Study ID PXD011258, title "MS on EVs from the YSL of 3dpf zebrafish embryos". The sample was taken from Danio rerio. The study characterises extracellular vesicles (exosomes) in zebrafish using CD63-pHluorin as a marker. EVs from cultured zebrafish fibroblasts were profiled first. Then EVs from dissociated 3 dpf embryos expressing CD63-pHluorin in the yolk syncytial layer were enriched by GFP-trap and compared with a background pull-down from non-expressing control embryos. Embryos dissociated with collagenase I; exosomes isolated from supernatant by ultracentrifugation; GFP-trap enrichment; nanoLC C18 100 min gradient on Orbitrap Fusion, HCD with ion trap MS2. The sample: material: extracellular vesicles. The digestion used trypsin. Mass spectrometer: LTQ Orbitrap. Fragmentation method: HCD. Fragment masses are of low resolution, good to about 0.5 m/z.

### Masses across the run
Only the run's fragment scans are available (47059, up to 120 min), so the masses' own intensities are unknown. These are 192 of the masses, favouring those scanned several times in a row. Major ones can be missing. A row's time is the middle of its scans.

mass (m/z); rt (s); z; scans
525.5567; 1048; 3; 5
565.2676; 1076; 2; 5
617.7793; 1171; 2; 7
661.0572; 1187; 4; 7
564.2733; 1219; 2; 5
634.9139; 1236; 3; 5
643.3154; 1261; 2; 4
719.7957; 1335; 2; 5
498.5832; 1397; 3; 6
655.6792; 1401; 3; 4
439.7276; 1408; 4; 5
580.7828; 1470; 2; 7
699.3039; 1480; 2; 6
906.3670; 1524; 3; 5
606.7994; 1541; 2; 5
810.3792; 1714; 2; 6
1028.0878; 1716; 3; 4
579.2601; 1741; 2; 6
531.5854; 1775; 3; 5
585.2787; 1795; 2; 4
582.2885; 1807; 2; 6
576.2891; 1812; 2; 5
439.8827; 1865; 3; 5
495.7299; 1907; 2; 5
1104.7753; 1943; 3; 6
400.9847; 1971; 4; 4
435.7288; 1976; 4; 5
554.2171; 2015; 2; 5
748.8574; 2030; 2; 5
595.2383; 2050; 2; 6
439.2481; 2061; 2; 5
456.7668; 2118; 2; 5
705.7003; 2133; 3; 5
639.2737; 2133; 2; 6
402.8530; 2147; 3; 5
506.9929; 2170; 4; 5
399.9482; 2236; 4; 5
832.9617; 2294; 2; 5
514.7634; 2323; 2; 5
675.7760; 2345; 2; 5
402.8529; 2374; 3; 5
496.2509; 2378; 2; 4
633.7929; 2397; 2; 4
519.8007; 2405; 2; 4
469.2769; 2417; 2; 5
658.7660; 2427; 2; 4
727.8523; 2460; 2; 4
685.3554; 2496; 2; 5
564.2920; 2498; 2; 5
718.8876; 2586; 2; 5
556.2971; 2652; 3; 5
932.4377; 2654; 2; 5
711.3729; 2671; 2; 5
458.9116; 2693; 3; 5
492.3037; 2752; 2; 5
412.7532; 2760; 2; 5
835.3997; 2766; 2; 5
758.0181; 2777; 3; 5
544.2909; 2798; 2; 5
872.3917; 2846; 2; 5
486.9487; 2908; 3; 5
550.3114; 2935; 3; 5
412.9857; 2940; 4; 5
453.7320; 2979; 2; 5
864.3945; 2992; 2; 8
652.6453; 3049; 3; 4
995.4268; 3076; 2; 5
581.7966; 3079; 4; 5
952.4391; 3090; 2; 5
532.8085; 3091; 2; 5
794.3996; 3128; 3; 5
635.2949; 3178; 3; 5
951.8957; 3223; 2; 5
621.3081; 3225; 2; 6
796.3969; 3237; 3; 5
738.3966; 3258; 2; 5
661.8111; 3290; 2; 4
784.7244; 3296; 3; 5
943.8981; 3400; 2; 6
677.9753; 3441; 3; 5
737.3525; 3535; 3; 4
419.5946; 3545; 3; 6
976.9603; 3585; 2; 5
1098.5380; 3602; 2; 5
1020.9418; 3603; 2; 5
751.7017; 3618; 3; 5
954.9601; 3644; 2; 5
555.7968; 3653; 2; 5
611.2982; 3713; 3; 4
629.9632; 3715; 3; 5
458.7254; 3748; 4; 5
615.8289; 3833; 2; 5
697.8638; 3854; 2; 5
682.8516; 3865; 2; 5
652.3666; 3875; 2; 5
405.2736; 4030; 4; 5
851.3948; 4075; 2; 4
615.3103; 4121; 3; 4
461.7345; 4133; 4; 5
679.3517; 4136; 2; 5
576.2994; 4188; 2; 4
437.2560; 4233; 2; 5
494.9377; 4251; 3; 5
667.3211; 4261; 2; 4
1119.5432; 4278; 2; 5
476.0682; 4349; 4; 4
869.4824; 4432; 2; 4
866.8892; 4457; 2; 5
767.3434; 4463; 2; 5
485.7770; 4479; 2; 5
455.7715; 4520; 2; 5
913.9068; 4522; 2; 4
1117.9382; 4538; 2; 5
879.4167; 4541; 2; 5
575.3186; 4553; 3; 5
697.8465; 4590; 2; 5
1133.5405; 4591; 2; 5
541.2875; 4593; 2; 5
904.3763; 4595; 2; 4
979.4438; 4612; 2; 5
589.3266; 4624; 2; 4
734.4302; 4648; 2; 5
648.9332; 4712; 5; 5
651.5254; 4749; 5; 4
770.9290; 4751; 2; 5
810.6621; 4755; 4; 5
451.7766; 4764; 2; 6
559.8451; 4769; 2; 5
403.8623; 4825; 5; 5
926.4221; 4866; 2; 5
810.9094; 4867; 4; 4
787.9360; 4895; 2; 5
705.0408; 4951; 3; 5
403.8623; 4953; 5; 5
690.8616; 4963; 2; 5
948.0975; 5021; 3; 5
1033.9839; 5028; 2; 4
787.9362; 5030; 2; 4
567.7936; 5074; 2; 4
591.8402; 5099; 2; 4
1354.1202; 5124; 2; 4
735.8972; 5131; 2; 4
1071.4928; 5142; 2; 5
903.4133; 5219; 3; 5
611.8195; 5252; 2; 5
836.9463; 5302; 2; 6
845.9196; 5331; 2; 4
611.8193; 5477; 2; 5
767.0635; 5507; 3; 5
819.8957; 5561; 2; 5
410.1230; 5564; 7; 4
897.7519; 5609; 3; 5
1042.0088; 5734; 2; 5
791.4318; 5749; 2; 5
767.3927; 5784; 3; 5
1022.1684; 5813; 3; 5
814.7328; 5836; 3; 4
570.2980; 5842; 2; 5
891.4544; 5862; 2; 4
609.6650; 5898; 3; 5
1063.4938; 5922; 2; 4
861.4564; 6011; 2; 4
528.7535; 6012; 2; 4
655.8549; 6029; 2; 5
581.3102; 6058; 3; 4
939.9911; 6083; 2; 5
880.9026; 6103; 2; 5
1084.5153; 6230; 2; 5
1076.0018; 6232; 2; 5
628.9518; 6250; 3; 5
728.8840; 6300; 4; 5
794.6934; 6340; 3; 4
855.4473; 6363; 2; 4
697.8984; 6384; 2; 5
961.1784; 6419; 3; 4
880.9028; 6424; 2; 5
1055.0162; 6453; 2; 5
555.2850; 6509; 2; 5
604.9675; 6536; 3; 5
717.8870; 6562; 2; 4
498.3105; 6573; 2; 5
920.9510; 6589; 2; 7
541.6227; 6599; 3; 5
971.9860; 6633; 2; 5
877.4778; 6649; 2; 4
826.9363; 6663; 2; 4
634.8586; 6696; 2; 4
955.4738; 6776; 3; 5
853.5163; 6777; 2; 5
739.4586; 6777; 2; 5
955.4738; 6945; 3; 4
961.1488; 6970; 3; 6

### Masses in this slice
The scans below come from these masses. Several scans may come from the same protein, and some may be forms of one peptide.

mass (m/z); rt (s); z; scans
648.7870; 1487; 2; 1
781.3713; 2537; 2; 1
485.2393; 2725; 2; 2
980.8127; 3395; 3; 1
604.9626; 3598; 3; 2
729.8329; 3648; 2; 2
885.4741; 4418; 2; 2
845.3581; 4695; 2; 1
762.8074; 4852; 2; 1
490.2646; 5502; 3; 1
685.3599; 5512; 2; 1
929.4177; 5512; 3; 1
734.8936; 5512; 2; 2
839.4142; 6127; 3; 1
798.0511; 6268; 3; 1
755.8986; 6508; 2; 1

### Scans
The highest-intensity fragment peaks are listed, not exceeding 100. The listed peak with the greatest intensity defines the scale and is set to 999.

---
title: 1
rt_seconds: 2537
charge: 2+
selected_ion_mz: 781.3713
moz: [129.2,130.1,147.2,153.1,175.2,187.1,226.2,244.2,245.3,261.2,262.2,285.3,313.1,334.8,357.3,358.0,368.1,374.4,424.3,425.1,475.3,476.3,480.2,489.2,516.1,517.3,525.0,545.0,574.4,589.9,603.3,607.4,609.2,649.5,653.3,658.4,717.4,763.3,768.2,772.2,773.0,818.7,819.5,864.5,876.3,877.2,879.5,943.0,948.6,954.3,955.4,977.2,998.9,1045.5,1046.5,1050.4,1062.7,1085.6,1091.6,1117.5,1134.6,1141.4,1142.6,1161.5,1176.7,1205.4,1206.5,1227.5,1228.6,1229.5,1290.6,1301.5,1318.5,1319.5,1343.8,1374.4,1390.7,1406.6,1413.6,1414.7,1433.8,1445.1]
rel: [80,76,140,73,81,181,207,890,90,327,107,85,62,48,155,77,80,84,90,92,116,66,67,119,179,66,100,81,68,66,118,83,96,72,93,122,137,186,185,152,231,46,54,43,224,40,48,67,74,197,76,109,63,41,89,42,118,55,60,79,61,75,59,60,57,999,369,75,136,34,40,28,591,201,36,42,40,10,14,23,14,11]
What each peak is: 1205.4 [b11] | 244.2 [y2] | 1318.5 [b12] | 1206.5 [b11 13C] | 876.3 [b8] | 226.2 [y2-H2O] | 1319.5 [b12 13C] | 516.1 [b4] | 357.3 [y3] | 772.2 [precursor-H2O^2] | 147.2 [y1] | 489.2 [b9^2] | 603.3 [b11^2] | 977.2 [b9] | 1046.5 [y10] | 129.2 [a1 or y1-H2O] | 517.3 [b4 13C] | 1161.5 [y11] | 877.2 [b8 13C] | 1290.6 [a12] | 1301.5 [b12-NH3]
Top hit: REDDGTSDTIDIPK (prob. 0.99)
Protein: Catenin delta-1 isoform X1 (ctnnd1, A0A8M9Q686)

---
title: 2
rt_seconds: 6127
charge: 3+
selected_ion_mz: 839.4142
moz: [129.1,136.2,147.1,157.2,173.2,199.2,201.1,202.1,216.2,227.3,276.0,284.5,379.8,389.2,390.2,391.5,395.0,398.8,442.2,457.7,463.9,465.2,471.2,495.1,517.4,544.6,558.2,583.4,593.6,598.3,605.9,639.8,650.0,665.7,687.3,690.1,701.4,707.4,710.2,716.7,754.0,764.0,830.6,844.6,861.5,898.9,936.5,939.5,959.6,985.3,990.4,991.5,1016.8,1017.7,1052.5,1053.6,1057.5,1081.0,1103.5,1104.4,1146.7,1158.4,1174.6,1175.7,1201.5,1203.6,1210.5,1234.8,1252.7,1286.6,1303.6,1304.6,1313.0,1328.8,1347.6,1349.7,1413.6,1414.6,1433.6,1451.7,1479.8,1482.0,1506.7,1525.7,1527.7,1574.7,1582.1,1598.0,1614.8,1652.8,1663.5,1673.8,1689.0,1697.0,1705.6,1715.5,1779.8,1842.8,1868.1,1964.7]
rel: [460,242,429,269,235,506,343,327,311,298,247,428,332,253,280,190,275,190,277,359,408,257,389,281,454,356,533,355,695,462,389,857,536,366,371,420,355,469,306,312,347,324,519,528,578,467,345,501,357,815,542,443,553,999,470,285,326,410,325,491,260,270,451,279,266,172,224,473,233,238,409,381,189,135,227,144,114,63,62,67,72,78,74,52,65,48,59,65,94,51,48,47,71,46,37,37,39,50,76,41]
What each peak is: 1017.7 [y18^2] | 861.5 [y7] | 990.4 [y8] | 558.2 [b10^2] | 707.4 [b13^2] | 598.3 [b5] | 129.1 [y1-H2O] | 517.4 [y4] | 1174.6 [y10] | 147.1 [y1] | 1303.6 [y11] | 1304.6 [y11 13C] | 701.4 [y6] | 1057.5 [b9] | 1103.5 [y9] | 764.0 [b14^2] | 1175.7 [y10 13C] | 465.2 [b4-H2O] | 389.2 [y3] | 276.0 [y2] | 1286.6 [y11-NH3] | 1413.6 [b13] | 1414.6 [b13 13C]
Top hit: KPEKDEWGSGVEALEC[+57.0215]ALQLEK (prob. 0.99)
Protein: Ferritin (fth1a, Q9DDT0)

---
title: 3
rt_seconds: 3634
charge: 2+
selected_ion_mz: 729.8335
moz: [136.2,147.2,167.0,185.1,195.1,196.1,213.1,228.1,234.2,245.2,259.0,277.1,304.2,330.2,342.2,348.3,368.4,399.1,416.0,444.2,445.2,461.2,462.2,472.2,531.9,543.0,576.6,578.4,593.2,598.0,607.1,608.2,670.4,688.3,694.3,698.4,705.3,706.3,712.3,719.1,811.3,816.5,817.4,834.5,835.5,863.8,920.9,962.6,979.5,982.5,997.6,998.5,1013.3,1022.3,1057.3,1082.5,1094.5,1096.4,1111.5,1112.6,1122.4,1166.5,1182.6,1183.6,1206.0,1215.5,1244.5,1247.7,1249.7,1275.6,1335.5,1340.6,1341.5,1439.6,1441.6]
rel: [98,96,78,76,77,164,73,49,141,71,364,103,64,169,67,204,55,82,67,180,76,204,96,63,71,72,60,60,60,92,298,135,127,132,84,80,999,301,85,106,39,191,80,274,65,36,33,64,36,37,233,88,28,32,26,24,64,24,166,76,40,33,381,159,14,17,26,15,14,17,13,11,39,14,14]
What each peak is: 705.3 [y6] | 1182.6 [y10] | 259.0 [b2-H2O] | 706.3 [y6 13C] | 607.1 [b5-H2O] | 834.5 [y7] | 997.6 [y8] | 348.3 [y3 or b3] | 461.2 [y4] | 816.5 [y7-H2O] | 444.2 [b4-H2O] | 330.2 [b3-H2O or y3-H2O] | 1111.5 [y9 or b9] | 1183.6 [y10 13C] | 234.2 [y2] | 688.3 [y6-NH3] | 277.1 [b2] | 136.2 [immonium Y] | 147.2 [y1] | 462.2 [b4] | 998.5 [y8 13C] | 835.5 [y7 13C] | 979.5 [y8-H2O]
Top hit: EM[+15.9949]ANYEPFLNSK (prob. 0.99)
Protein: Vitellogenin 3, phosvitinless isoform X1 (vtg3, A0AC58GPD5)

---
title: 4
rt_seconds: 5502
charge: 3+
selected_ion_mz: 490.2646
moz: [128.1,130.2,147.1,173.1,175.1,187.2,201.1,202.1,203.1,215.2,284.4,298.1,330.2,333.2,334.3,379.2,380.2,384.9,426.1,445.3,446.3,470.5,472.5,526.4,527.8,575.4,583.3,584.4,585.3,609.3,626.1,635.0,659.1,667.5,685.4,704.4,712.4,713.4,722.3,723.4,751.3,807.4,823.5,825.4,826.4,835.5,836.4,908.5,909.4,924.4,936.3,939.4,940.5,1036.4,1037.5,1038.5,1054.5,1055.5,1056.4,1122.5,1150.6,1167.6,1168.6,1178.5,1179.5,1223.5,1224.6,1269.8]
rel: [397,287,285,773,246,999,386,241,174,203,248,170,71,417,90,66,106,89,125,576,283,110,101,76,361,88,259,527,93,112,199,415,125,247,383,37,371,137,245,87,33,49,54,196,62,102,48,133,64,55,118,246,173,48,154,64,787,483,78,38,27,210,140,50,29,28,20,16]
What each peak is: 1054.5 [y8] | 173.1 [a2] | 584.4 [y9^2] | 1055.5 [y8 13C] | 333.2 [y2] | 635.0 [y10^2] | 201.1 [b2] | 685.4 [y11^2] | 712.4 [y5] | 527.8 [y8^2] | 130.2 [y1-NH3] | 147.1 [y1] | 446.3 [y3] | 583.3 [y4] | 939.4 [y7] | 1167.6 [y9] | 825.4 [y6] | 940.5 [y7 13C] | 1037.5 [y8-NH3] | 1168.6 [y9 13C] | 713.4 [y5 13C] | 470.5 [y7^2] | 575.4 [y9-H2O^2] | 379.2 [b7^2] | 1038.5 [y8-NH3 13C] | 826.4 [y6 13C] | 807.4 [y6-H2O] | 1036.4 [y8-H2O] | 1150.6 [y9-NH3]
Top hit: VTTLDNLEHLWK (prob. 0.99)
Protein: Vitellogenin 3, phosvitinless isoform X1 (vtg3, A0AC58GPD5)

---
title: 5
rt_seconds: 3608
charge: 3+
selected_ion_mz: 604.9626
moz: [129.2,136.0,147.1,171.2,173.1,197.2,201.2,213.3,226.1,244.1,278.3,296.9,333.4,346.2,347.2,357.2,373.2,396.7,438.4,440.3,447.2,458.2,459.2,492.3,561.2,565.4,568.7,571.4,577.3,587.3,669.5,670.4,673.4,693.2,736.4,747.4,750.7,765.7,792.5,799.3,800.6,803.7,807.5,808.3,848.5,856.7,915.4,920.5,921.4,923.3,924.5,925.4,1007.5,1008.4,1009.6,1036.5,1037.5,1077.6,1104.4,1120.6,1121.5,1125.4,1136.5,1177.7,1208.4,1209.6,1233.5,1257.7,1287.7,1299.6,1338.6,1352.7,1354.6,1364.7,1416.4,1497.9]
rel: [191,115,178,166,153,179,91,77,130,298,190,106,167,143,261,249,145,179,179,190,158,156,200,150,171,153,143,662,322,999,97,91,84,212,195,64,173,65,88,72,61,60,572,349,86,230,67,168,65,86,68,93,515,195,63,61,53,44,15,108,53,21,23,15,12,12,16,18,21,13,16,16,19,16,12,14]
What each peak is: 571.4 [y15^3] | 807.5 [y7] | 1007.5 [y9] | 808.3 [y7 13C] | 347.2 [b6^2] | 856.7 [y15^2] | 693.2 [b6] | 1008.4 [y9 13C] | 736.4 [y6] | 129.2 [y1-H2O] | 438.4 [b8-H2O^2] | 147.1 [y1] | 750.7 [y13^2] | 561.2 [y10^2] | 920.5 [y8] | 171.2 [a2] | 447.2 [b8^2] | 1120.6 [y10] | 921.4 [y8 13C] | 1121.5 [y10 13C] | 1077.6 [b10] | 1257.7 [y11]
Top hit: TPDNQHLSIAC[+57.0215]NIAMK (prob. 0.99)
Protein: Vitellogenin 3, phosvitinless isoform X1 (vtg3, A0AC58GPD5)

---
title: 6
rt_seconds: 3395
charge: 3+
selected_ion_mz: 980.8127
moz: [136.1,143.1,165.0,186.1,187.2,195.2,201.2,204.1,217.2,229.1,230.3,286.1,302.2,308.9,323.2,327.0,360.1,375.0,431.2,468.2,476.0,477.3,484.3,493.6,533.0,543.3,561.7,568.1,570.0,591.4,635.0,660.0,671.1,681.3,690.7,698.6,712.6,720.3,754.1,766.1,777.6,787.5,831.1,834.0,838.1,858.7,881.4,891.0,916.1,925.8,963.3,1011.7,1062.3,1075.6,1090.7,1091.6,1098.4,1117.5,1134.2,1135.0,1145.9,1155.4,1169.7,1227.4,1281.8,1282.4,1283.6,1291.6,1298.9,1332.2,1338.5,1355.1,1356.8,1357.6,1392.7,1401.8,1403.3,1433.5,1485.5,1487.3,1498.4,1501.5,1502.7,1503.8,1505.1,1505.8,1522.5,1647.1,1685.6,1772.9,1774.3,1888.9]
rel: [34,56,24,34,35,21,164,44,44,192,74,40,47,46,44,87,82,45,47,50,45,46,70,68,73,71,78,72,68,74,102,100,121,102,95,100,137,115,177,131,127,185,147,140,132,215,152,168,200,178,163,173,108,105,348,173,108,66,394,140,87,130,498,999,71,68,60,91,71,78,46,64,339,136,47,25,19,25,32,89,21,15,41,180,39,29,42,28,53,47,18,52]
What each peak is: 1227.4 [y26^2] | 1169.7 [y25^2] | 1134.2 [y24^2] | 1090.7 [y23^2] | 1356.8 [y28^2] | 229.1 [b2] | 925.8 [y19^2] | 1011.7 [y21^2] | 201.2 [a2] | 881.4 [y9] | 1062.3 [y22^2] | 681.3 [y7] | 1291.6 [y27^2] | 360.1 [b3] | 591.4 [y12^2] | 217.2 [y2-NH3]
Top hit: VEMQDASGTTAAVRPSASTQALSSSVSSSK (prob. 0.90)
Protein: DNA damage-binding protein 1 isoform X1 (ddb1, A0AC58HT31)

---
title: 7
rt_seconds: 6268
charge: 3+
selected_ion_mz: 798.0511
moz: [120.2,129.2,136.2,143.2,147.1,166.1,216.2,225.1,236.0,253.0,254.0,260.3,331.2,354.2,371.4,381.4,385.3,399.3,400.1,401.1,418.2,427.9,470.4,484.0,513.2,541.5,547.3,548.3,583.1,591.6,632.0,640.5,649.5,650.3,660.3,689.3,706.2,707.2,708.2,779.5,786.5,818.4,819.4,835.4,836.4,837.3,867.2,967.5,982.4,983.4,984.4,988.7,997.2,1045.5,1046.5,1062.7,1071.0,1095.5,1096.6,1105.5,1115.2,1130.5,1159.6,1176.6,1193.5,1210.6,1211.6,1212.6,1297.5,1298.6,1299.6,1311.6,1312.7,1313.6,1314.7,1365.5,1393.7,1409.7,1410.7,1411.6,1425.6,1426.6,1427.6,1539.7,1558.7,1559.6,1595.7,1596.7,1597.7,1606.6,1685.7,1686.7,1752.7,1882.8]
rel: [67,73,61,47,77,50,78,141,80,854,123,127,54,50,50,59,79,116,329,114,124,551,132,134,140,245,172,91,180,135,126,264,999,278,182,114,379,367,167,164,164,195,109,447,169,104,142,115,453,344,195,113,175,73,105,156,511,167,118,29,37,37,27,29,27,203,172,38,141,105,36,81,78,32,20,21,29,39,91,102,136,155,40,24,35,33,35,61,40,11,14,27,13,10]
What each peak is: 649.5 [b11^2] | 253.0 [b2] | 427.9 [b7^2] | 1071.0 [y18^2] | 982.4 [y8] | 835.4 [y7] | 706.2 [b12^2] | 983.4 [y8 13C] | 400.1 [b3] | 640.5 [b11-H2O^2] | 541.5 [b9^2] | 1210.6 [y10] | 818.4 [y7-NH3] | 660.3 [b5] | 997.2 [y17^2] | 1211.6 [y10 13C] | 547.3 [y5] | 1095.5 [y9] | 779.5 [b13^2] | 867.2 [y15^2] | 225.1 [a2] | 1297.5 [b11] | 513.2 [b4] | 1425.6 [y12] | 591.6 [b10^2] | 260.3 [y2] | 418.2 [y7^2] | 1096.6 [y9 13C] | 399.3 [b6^2] | 967.5 [b8] | 401.1 [b3 13C] | 689.3 [y6-H2O] | 819.4 [y7-NH3 13C] | 1298.6 [b11 13C] | 1410.7 [b12] | 1311.6 [y11] | 1312.7 [y11 13C] | 147.1 [y1] | 120.2 [immonium F] | 331.2 [b5^2] | 354.2 [y6^2] | 1595.7 [y14] | 1393.7 [b12-NH3] | 1193.5 [y10-NH3] | 1539.7 [b13-H2O] | 1685.7 [b14]
Top hit: DHFLFHGINTDLFQC[+57.0215]GTELK (prob. 0.99)
Protein: Vitellogenin 3, phosvitinless isoform X1 (vtg3, A0AC58GPD5)

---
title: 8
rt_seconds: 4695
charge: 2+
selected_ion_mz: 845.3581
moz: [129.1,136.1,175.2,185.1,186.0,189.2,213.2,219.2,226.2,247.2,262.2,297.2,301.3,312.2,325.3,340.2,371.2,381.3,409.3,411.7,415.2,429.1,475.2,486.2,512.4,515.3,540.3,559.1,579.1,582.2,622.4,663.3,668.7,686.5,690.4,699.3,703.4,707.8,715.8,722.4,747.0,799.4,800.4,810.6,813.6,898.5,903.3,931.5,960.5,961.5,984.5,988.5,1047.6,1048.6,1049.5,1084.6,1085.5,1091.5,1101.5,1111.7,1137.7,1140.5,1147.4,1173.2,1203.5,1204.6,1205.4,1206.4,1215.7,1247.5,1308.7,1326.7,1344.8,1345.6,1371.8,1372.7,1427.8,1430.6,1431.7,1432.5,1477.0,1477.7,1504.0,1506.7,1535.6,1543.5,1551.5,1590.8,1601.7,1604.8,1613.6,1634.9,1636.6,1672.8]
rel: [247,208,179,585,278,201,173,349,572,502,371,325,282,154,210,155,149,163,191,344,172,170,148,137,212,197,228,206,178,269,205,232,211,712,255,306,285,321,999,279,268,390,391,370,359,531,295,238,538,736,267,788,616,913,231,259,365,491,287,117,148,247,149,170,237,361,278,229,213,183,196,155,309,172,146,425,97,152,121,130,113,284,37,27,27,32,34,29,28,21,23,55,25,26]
What each peak is: 715.8 [y12^2] | 1091.5 [y9] | 262.2 [y2] | 903.3 [y7] | 703.4 [y5] | 582.2 [b6-NH3] | 129.1 [y1-H2O] | 540.3 [y4] | 136.1 [immonium Y] | 189.2 [b2] | 409.3 [y3] | 1430.6 [y12] | 1431.7 [y12 13C] | 1543.5 [b14]
Top hit: MGAPQNGMAEYMFDK (prob. 0.98)
Protein: Ferritin (fth1a, Q9DDT0)

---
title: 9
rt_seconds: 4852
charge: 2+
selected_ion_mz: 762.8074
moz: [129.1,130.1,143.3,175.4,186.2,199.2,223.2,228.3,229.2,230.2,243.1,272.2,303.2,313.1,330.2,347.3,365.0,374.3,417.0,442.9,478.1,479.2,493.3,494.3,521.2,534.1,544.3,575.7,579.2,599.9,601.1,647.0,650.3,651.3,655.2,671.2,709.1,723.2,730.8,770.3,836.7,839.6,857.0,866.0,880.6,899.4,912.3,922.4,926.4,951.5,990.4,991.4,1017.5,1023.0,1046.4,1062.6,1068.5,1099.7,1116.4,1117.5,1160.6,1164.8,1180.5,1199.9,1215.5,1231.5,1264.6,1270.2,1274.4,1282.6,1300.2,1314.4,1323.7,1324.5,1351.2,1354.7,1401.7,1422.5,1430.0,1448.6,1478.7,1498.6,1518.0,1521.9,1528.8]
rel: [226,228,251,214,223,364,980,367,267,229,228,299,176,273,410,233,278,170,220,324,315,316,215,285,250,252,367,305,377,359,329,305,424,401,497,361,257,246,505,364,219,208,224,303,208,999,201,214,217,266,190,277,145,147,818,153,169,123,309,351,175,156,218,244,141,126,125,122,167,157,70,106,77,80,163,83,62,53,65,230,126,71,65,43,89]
What each peak is: 899.4 [y7] | 223.2 [a2] | 1046.4 [y8] | 655.2 [y5] | 770.3 [y6] | 479.2 [b4] | 272.2 [y2-H2O] | 365.0 [b3] | 347.3 [b3-H2O] | 1160.6 [y9] | 1274.4 [y10] | 1017.5 [b8]
Top hit: SYNNFEDFMSDR (prob. 0.99)
Protein: Tetraspanin-36 (tspan36, Q6NWG0)

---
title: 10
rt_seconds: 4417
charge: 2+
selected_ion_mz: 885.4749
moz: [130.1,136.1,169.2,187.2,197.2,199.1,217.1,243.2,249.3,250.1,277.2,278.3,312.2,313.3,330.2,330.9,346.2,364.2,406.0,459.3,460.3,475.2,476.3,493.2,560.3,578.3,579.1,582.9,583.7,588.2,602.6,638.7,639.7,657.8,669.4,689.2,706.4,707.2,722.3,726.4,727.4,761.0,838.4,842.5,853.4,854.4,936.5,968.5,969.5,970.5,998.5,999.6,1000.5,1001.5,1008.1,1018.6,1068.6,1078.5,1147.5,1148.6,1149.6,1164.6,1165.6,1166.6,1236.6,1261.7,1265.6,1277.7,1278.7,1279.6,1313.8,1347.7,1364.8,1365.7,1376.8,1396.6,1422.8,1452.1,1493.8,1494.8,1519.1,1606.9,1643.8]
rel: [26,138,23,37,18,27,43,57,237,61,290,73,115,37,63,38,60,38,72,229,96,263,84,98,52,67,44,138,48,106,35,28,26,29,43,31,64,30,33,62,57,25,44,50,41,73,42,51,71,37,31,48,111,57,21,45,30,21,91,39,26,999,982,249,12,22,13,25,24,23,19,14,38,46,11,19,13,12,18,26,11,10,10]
What each peak is: 1164.6 [y11] | 277.2 [b2] | 475.2 [b4-H2O] | 249.3 [a2] | 459.3 [y4] | 582.9 [y11^2] | 588.2 [b5-H2O] | 493.2 [b4] | 460.3 [y4 13C] | 476.3 [b4-H2O 13C] | 854.4 [y8] | 406.0 [b3] | 578.3 [a5] | 726.4 [y7] | 968.5 [y9] | 669.4 [y6] | 1364.8 [y13] | 130.1 [y1-NH3] | 1277.7 [y12] | 1278.7 [y12 13C] | 1493.8 [y14] | 1347.7 [y13-NH3]
Top hit: YLESIPVNQGPLPSQK (prob. 0.99)
Protein: Catenin delta-1 isoform X1 (ctnnd1, A0A8M9Q686)

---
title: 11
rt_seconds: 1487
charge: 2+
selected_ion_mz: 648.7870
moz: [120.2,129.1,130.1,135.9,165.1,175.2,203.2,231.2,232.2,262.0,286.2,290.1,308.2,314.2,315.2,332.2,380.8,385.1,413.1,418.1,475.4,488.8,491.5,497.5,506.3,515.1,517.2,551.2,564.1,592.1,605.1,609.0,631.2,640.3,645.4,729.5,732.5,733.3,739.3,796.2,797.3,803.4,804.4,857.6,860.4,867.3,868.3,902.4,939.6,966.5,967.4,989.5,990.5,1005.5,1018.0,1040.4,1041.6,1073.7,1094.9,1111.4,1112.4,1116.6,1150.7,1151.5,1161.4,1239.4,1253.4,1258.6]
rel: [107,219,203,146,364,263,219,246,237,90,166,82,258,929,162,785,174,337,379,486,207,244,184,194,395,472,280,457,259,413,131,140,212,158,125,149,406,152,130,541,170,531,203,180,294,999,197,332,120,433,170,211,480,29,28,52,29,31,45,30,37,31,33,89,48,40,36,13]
What each peak is: 418.1 [y4] | 551.2 [b4] | 860.4 [y8] | 517.2 [y5] | 175.2 [y1] | 308.2 [b2] | 989.5 [y9] | 645.4 [y6] | 290.1 [b2-H2O]
Top hit: FC[+57.0215]ENTQVGEGR (prob. 0.99)
Protein: Golgi apparatus protein 1 (glg1b, Q0P419)

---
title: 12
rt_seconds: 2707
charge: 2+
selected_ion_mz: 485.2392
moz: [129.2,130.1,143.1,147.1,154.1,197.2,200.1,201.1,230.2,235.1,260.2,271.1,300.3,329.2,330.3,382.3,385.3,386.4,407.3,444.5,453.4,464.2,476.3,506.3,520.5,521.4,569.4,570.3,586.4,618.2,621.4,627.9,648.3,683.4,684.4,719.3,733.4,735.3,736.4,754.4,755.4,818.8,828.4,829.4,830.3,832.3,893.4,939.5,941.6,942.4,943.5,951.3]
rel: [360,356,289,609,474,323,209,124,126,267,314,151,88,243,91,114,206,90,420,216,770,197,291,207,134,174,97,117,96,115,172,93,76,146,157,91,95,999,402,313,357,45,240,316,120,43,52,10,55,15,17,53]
What each peak is: 735.3 [y6] | 147.1 [y1] | 407.3 [y3] | 736.4 [y6 13C] | 129.2 [y1-H2O] | 260.2 [y2] | 476.3 [precursor-H2O^2] | 235.1 [b2] | 506.3 [y4] | 464.2 [b4] | 621.4 [y5]
Top hit: SM[+15.9949]NDVFLK (prob. 0.99)
Protein: Tetraspanin-36 (tspan36, Q6NWG0)

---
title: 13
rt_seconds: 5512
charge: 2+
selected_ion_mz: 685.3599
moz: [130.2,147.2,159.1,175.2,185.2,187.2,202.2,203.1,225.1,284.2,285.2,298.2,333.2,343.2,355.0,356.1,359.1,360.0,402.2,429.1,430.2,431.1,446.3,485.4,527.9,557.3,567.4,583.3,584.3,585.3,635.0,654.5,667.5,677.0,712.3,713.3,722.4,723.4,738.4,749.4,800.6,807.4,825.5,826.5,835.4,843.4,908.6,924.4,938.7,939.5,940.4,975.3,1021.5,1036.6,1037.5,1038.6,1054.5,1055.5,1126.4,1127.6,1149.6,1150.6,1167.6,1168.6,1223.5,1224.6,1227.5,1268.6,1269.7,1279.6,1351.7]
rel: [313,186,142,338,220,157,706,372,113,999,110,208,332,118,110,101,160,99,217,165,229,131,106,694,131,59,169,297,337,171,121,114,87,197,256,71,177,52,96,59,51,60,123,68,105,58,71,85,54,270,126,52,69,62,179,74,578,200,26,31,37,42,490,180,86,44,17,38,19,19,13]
Compared with scan 4, the neutral mass is about 99.07 Da lighter. Recurring here: that scan's y5, y6, y7, y8, y8^2, y9, y9^2 and y10^2.
What each peak is: 1054.5 [y8] | 1167.6 [y9] | 175.2 [a2] | 584.3 [y9^2] | 333.2 [y2] | 583.3 [y4] | 939.5 [y7] | 712.3 [y5] | 185.2 [b2-H2O] | 298.2 [b3-H2O] | 1055.5 [y8 13C] | 147.2 [y1] | 1168.6 [y9 13C] | 1037.5 [b9] | 159.1 [immonium W] | 527.9 [y8^2] | 431.1 [b4] | 940.4 [y7 13C] | 825.5 [y6] | 635.0 [y10^2] | 446.3 [y3] | 1223.5 [b10] | 924.4 [b8] | 1038.6 [b9 13C] | 713.3 [y5 13C] | 826.5 [y6 13C] | 1036.6 [y8-H2O] | 807.4 [y6-H2O] | 1224.6 [b10 13C] | 1150.6 [y9-NH3] | 1268.6 [y10] | 1149.6 [y9-H2O] | 1269.7 [y10 13C]
Top hit: TTLDNLEHLWK (prob. 0.99)
Protein: Vitellogenin 3, phosvitinless isoform X1 (vtg3, A0AC58GPD5)

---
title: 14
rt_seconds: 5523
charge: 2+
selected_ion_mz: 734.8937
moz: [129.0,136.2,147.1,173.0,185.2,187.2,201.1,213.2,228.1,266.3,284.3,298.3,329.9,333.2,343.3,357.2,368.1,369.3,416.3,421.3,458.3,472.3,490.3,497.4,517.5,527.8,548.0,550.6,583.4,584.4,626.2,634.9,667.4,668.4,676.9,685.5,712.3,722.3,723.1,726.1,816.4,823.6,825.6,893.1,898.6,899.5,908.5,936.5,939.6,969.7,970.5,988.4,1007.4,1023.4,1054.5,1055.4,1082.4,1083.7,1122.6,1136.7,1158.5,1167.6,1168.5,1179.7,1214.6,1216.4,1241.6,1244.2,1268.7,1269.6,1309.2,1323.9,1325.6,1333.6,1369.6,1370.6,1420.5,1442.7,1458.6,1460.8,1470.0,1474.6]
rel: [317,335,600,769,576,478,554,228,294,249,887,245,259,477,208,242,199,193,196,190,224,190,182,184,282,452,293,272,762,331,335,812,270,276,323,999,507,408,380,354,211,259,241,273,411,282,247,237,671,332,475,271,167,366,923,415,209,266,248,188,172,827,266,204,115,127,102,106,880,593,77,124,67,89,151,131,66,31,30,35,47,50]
Same neutral mass as scan 4, in a different charge state and at about the same time. Recurring here: scan 4's y5, y6, y7, y8, y8^2, y9, y10^2 and y11^2.
What each peak is: 685.5 [y11^2] | 1054.5 [y8] | 1268.7 [y10] | 1167.6 [y9] | 634.9 [y10^2] | 173.0 [a2] | 583.4 [y4] | 939.6 [y7] | 147.1 [y1] | 1269.6 [y10 13C] | 201.1 [b2] | 712.3 [y5] | 333.2 [y2] | 527.8 [y8^2] | 1055.4 [y8 13C] | 1023.4 [b9] | 726.1 [precursor-H2O^2] | 584.4 [y4 13C] | 129.0 [y1-H2O] | 1168.5 [y9 13C] | 825.6 [y6] | 1136.7 [b10] | 1369.6 [y11] | 1370.6 [y11 13C]
Top hit: VTTLDNLEHLWK (prob. 0.99)
Protein: Vitellogenin 3, phosvitinless isoform X1 (vtg3, A0AC58GPD5)

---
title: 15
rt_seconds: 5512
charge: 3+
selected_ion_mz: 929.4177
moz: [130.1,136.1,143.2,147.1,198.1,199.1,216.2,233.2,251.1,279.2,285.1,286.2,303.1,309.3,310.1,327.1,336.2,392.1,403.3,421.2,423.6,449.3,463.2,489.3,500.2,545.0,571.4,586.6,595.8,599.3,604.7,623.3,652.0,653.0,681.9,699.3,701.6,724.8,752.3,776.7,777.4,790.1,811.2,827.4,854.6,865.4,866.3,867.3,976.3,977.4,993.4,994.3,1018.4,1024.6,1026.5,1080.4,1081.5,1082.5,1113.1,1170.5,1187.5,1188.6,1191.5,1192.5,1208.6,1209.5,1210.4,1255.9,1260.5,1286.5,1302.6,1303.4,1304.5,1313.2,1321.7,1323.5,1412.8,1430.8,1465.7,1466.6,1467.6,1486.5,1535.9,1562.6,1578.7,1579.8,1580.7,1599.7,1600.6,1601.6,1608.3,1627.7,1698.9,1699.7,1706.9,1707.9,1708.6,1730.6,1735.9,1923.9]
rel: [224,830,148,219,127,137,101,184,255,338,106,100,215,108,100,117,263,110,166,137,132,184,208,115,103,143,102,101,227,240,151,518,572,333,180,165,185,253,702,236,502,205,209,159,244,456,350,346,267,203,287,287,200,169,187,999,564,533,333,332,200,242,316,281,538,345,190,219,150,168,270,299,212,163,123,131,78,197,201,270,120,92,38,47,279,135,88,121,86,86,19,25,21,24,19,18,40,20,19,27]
What each peak is: 1080.4 [y9] | 136.1 [immonium Y] | 752.3 [y6] | 652.0 [b12^2] | 1081.5 [y9 13C] | 1208.6 [y10] | 623.3 [y5] | 865.4 [y7] | 1209.5 [y10 13C] | 279.2 [b2] | 1170.5 [b11-NH3] | 1191.5 [y10-NH3] | 993.4 [y8] | 1192.5 [y10-NH3 13C] | 1578.7 [b14] | 1302.6 [b12] | 336.2 [b3] | 251.1 [a2] | 724.8 [b13-NH3^2 or b13-H2O^2] | 147.1 [y1] | 303.1 [y3] | 463.2 [y4] | 790.1 [b14^2] | 1465.7 [b13] | 1018.4 [b18^2] | 1187.5 [b11] | 449.3 [b4] | 545.0 [b10^2] | 421.2 [a4] | 1579.8 [b14 13C] | 1321.7 [y11] | 1599.7 [y13] | 1600.6 [y13 13C] | 1698.9 [y14] | 1706.9 [b15] | 1707.9 [b15 13C]
Top hit: YDGLNSETHAVDYLQSQLEC[+57.0215]C[+57.0215]GVK (prob. 0.99)
Protein: Tetraspanin-36 (tspan36, Q6NWG0)

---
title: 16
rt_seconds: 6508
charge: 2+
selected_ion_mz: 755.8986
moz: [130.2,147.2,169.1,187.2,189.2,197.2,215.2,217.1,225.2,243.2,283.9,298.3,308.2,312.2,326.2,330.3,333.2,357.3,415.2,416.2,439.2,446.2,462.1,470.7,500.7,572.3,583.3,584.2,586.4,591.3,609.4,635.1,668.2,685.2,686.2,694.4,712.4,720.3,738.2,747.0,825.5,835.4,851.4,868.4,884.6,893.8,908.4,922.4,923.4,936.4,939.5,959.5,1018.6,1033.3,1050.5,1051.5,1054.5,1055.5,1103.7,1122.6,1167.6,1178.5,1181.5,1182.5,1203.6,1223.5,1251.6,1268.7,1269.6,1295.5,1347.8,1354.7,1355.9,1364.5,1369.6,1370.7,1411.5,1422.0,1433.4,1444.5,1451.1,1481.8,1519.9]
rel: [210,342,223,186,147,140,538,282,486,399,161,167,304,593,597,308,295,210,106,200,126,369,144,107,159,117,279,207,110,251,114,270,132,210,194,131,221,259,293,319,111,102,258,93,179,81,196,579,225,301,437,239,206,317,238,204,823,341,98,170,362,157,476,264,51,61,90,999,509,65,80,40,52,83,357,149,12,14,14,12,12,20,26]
Against scan 14, the neutral mass is about 42.01 Da heavier. Recurring here: scan 14's y5, y6, y7, y8, y9, y10, y10^2 and y11. Shifted by that mass: that scan's b2 to 243.2, b10 to 1178.5.
What each peak is: 1268.7 [y10] | 1054.5 [y8] | 326.2 [b3-H2O] | 215.2 [a2] | 1269.6 [y10 13C] | 225.2 [b2-H2O] | 939.5 [y7] | 243.2 [b2] | 446.2 [y3] | 1167.6 [y9] | 1369.6 [y11] | 147.2 [y1] | 1055.5 [y8 13C] | 747.0 [precursor-H2O^2] | 333.2 [y2] | 583.3 [y4] | 635.1 [y10^2] | 712.4 [y5] | 1178.5 [b10] | 1370.7 [y11 13C] | 694.4 [y5-H2O] | 439.2 [b4-H2O] | 572.3 [b5] | 825.5 [y6] | 1251.6 [y10-NH3] | 1347.8 [b11-NH3]
Top hit: [+42.0106]-VTTLDNLEHLWK (prob. 0.85)
Protein: Vitellogenin 3, phosvitinless isoform X1 (vtg3, A0AC58GPD5)

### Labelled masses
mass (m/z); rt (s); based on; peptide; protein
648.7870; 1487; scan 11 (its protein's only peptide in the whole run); FC[+57.0215]ENTQVGEGR; glg1b (rests on one peptide)
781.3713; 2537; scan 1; REDDGTSDTIDIPK; ctnnd1
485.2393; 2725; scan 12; SM[+15.9949]NDVFLK; tspan36
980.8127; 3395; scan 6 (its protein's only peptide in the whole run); VEMQDASGTTAAVRPSASTQALSSSVSSSK; ddb1 (rests on one peptide)
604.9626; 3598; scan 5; TPDNQHLSIAC[+57.0215]NIAMK; vtg3
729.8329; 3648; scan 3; EM[+15.9949]ANYEPFLNSK; vtg3
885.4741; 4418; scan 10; YLESIPVNQGPLPSQK; ctnnd1
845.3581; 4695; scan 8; MGAPQNGMAEYMFDK; fth1a
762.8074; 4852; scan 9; SYNNFEDFMSDR; tspan36
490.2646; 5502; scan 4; VTTLDNLEHLWK; vtg3
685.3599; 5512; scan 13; TTLDNLEHLWK; vtg3
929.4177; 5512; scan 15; YDGLNSETHAVDYLQSQLEC[+57.0215]C[+57.0215]GVK; tspan36
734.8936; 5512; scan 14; VTTLDNLEHLWK; vtg3
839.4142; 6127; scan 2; KPEKDEWGSGVEALEC[+57.0215]ALQLEK; fth1a
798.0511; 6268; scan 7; DHFLFHGINTDLFQC[+57.0215]GTELK; vtg3
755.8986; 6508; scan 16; [+42.0106]-VTTLDNLEHLWK; vtg3

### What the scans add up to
- Scans 1 and 10: 2 peptides of Catenin delta-1 isoform X1 (ctnnd1, A0A8M9Q686). These scans cover residues 591-606 and 625-638 of its 950 residues.
- Scans 2 and 8: 2 peptides of Ferritin (fth1a, Q9DDT0). These scans cover residues 84-105 and 155-169 of its 177 residues.
- Scans 3, 4, 5, 7, 13, 14 and 16: 5 peptides of Vitellogenin 3, phosvitinless isoform X1 (vtg3, A0AC58GPD5). These scans cover residues 28-39, 354-365, 611-626 and 861-880 of its 1265 residues.
- Scans 9, 12 and 15: 3 peptides of Tetraspanin-36 (tspan36, Q6NWG0). These scans cover residues 36-47 and 117-148 of its 243 residues.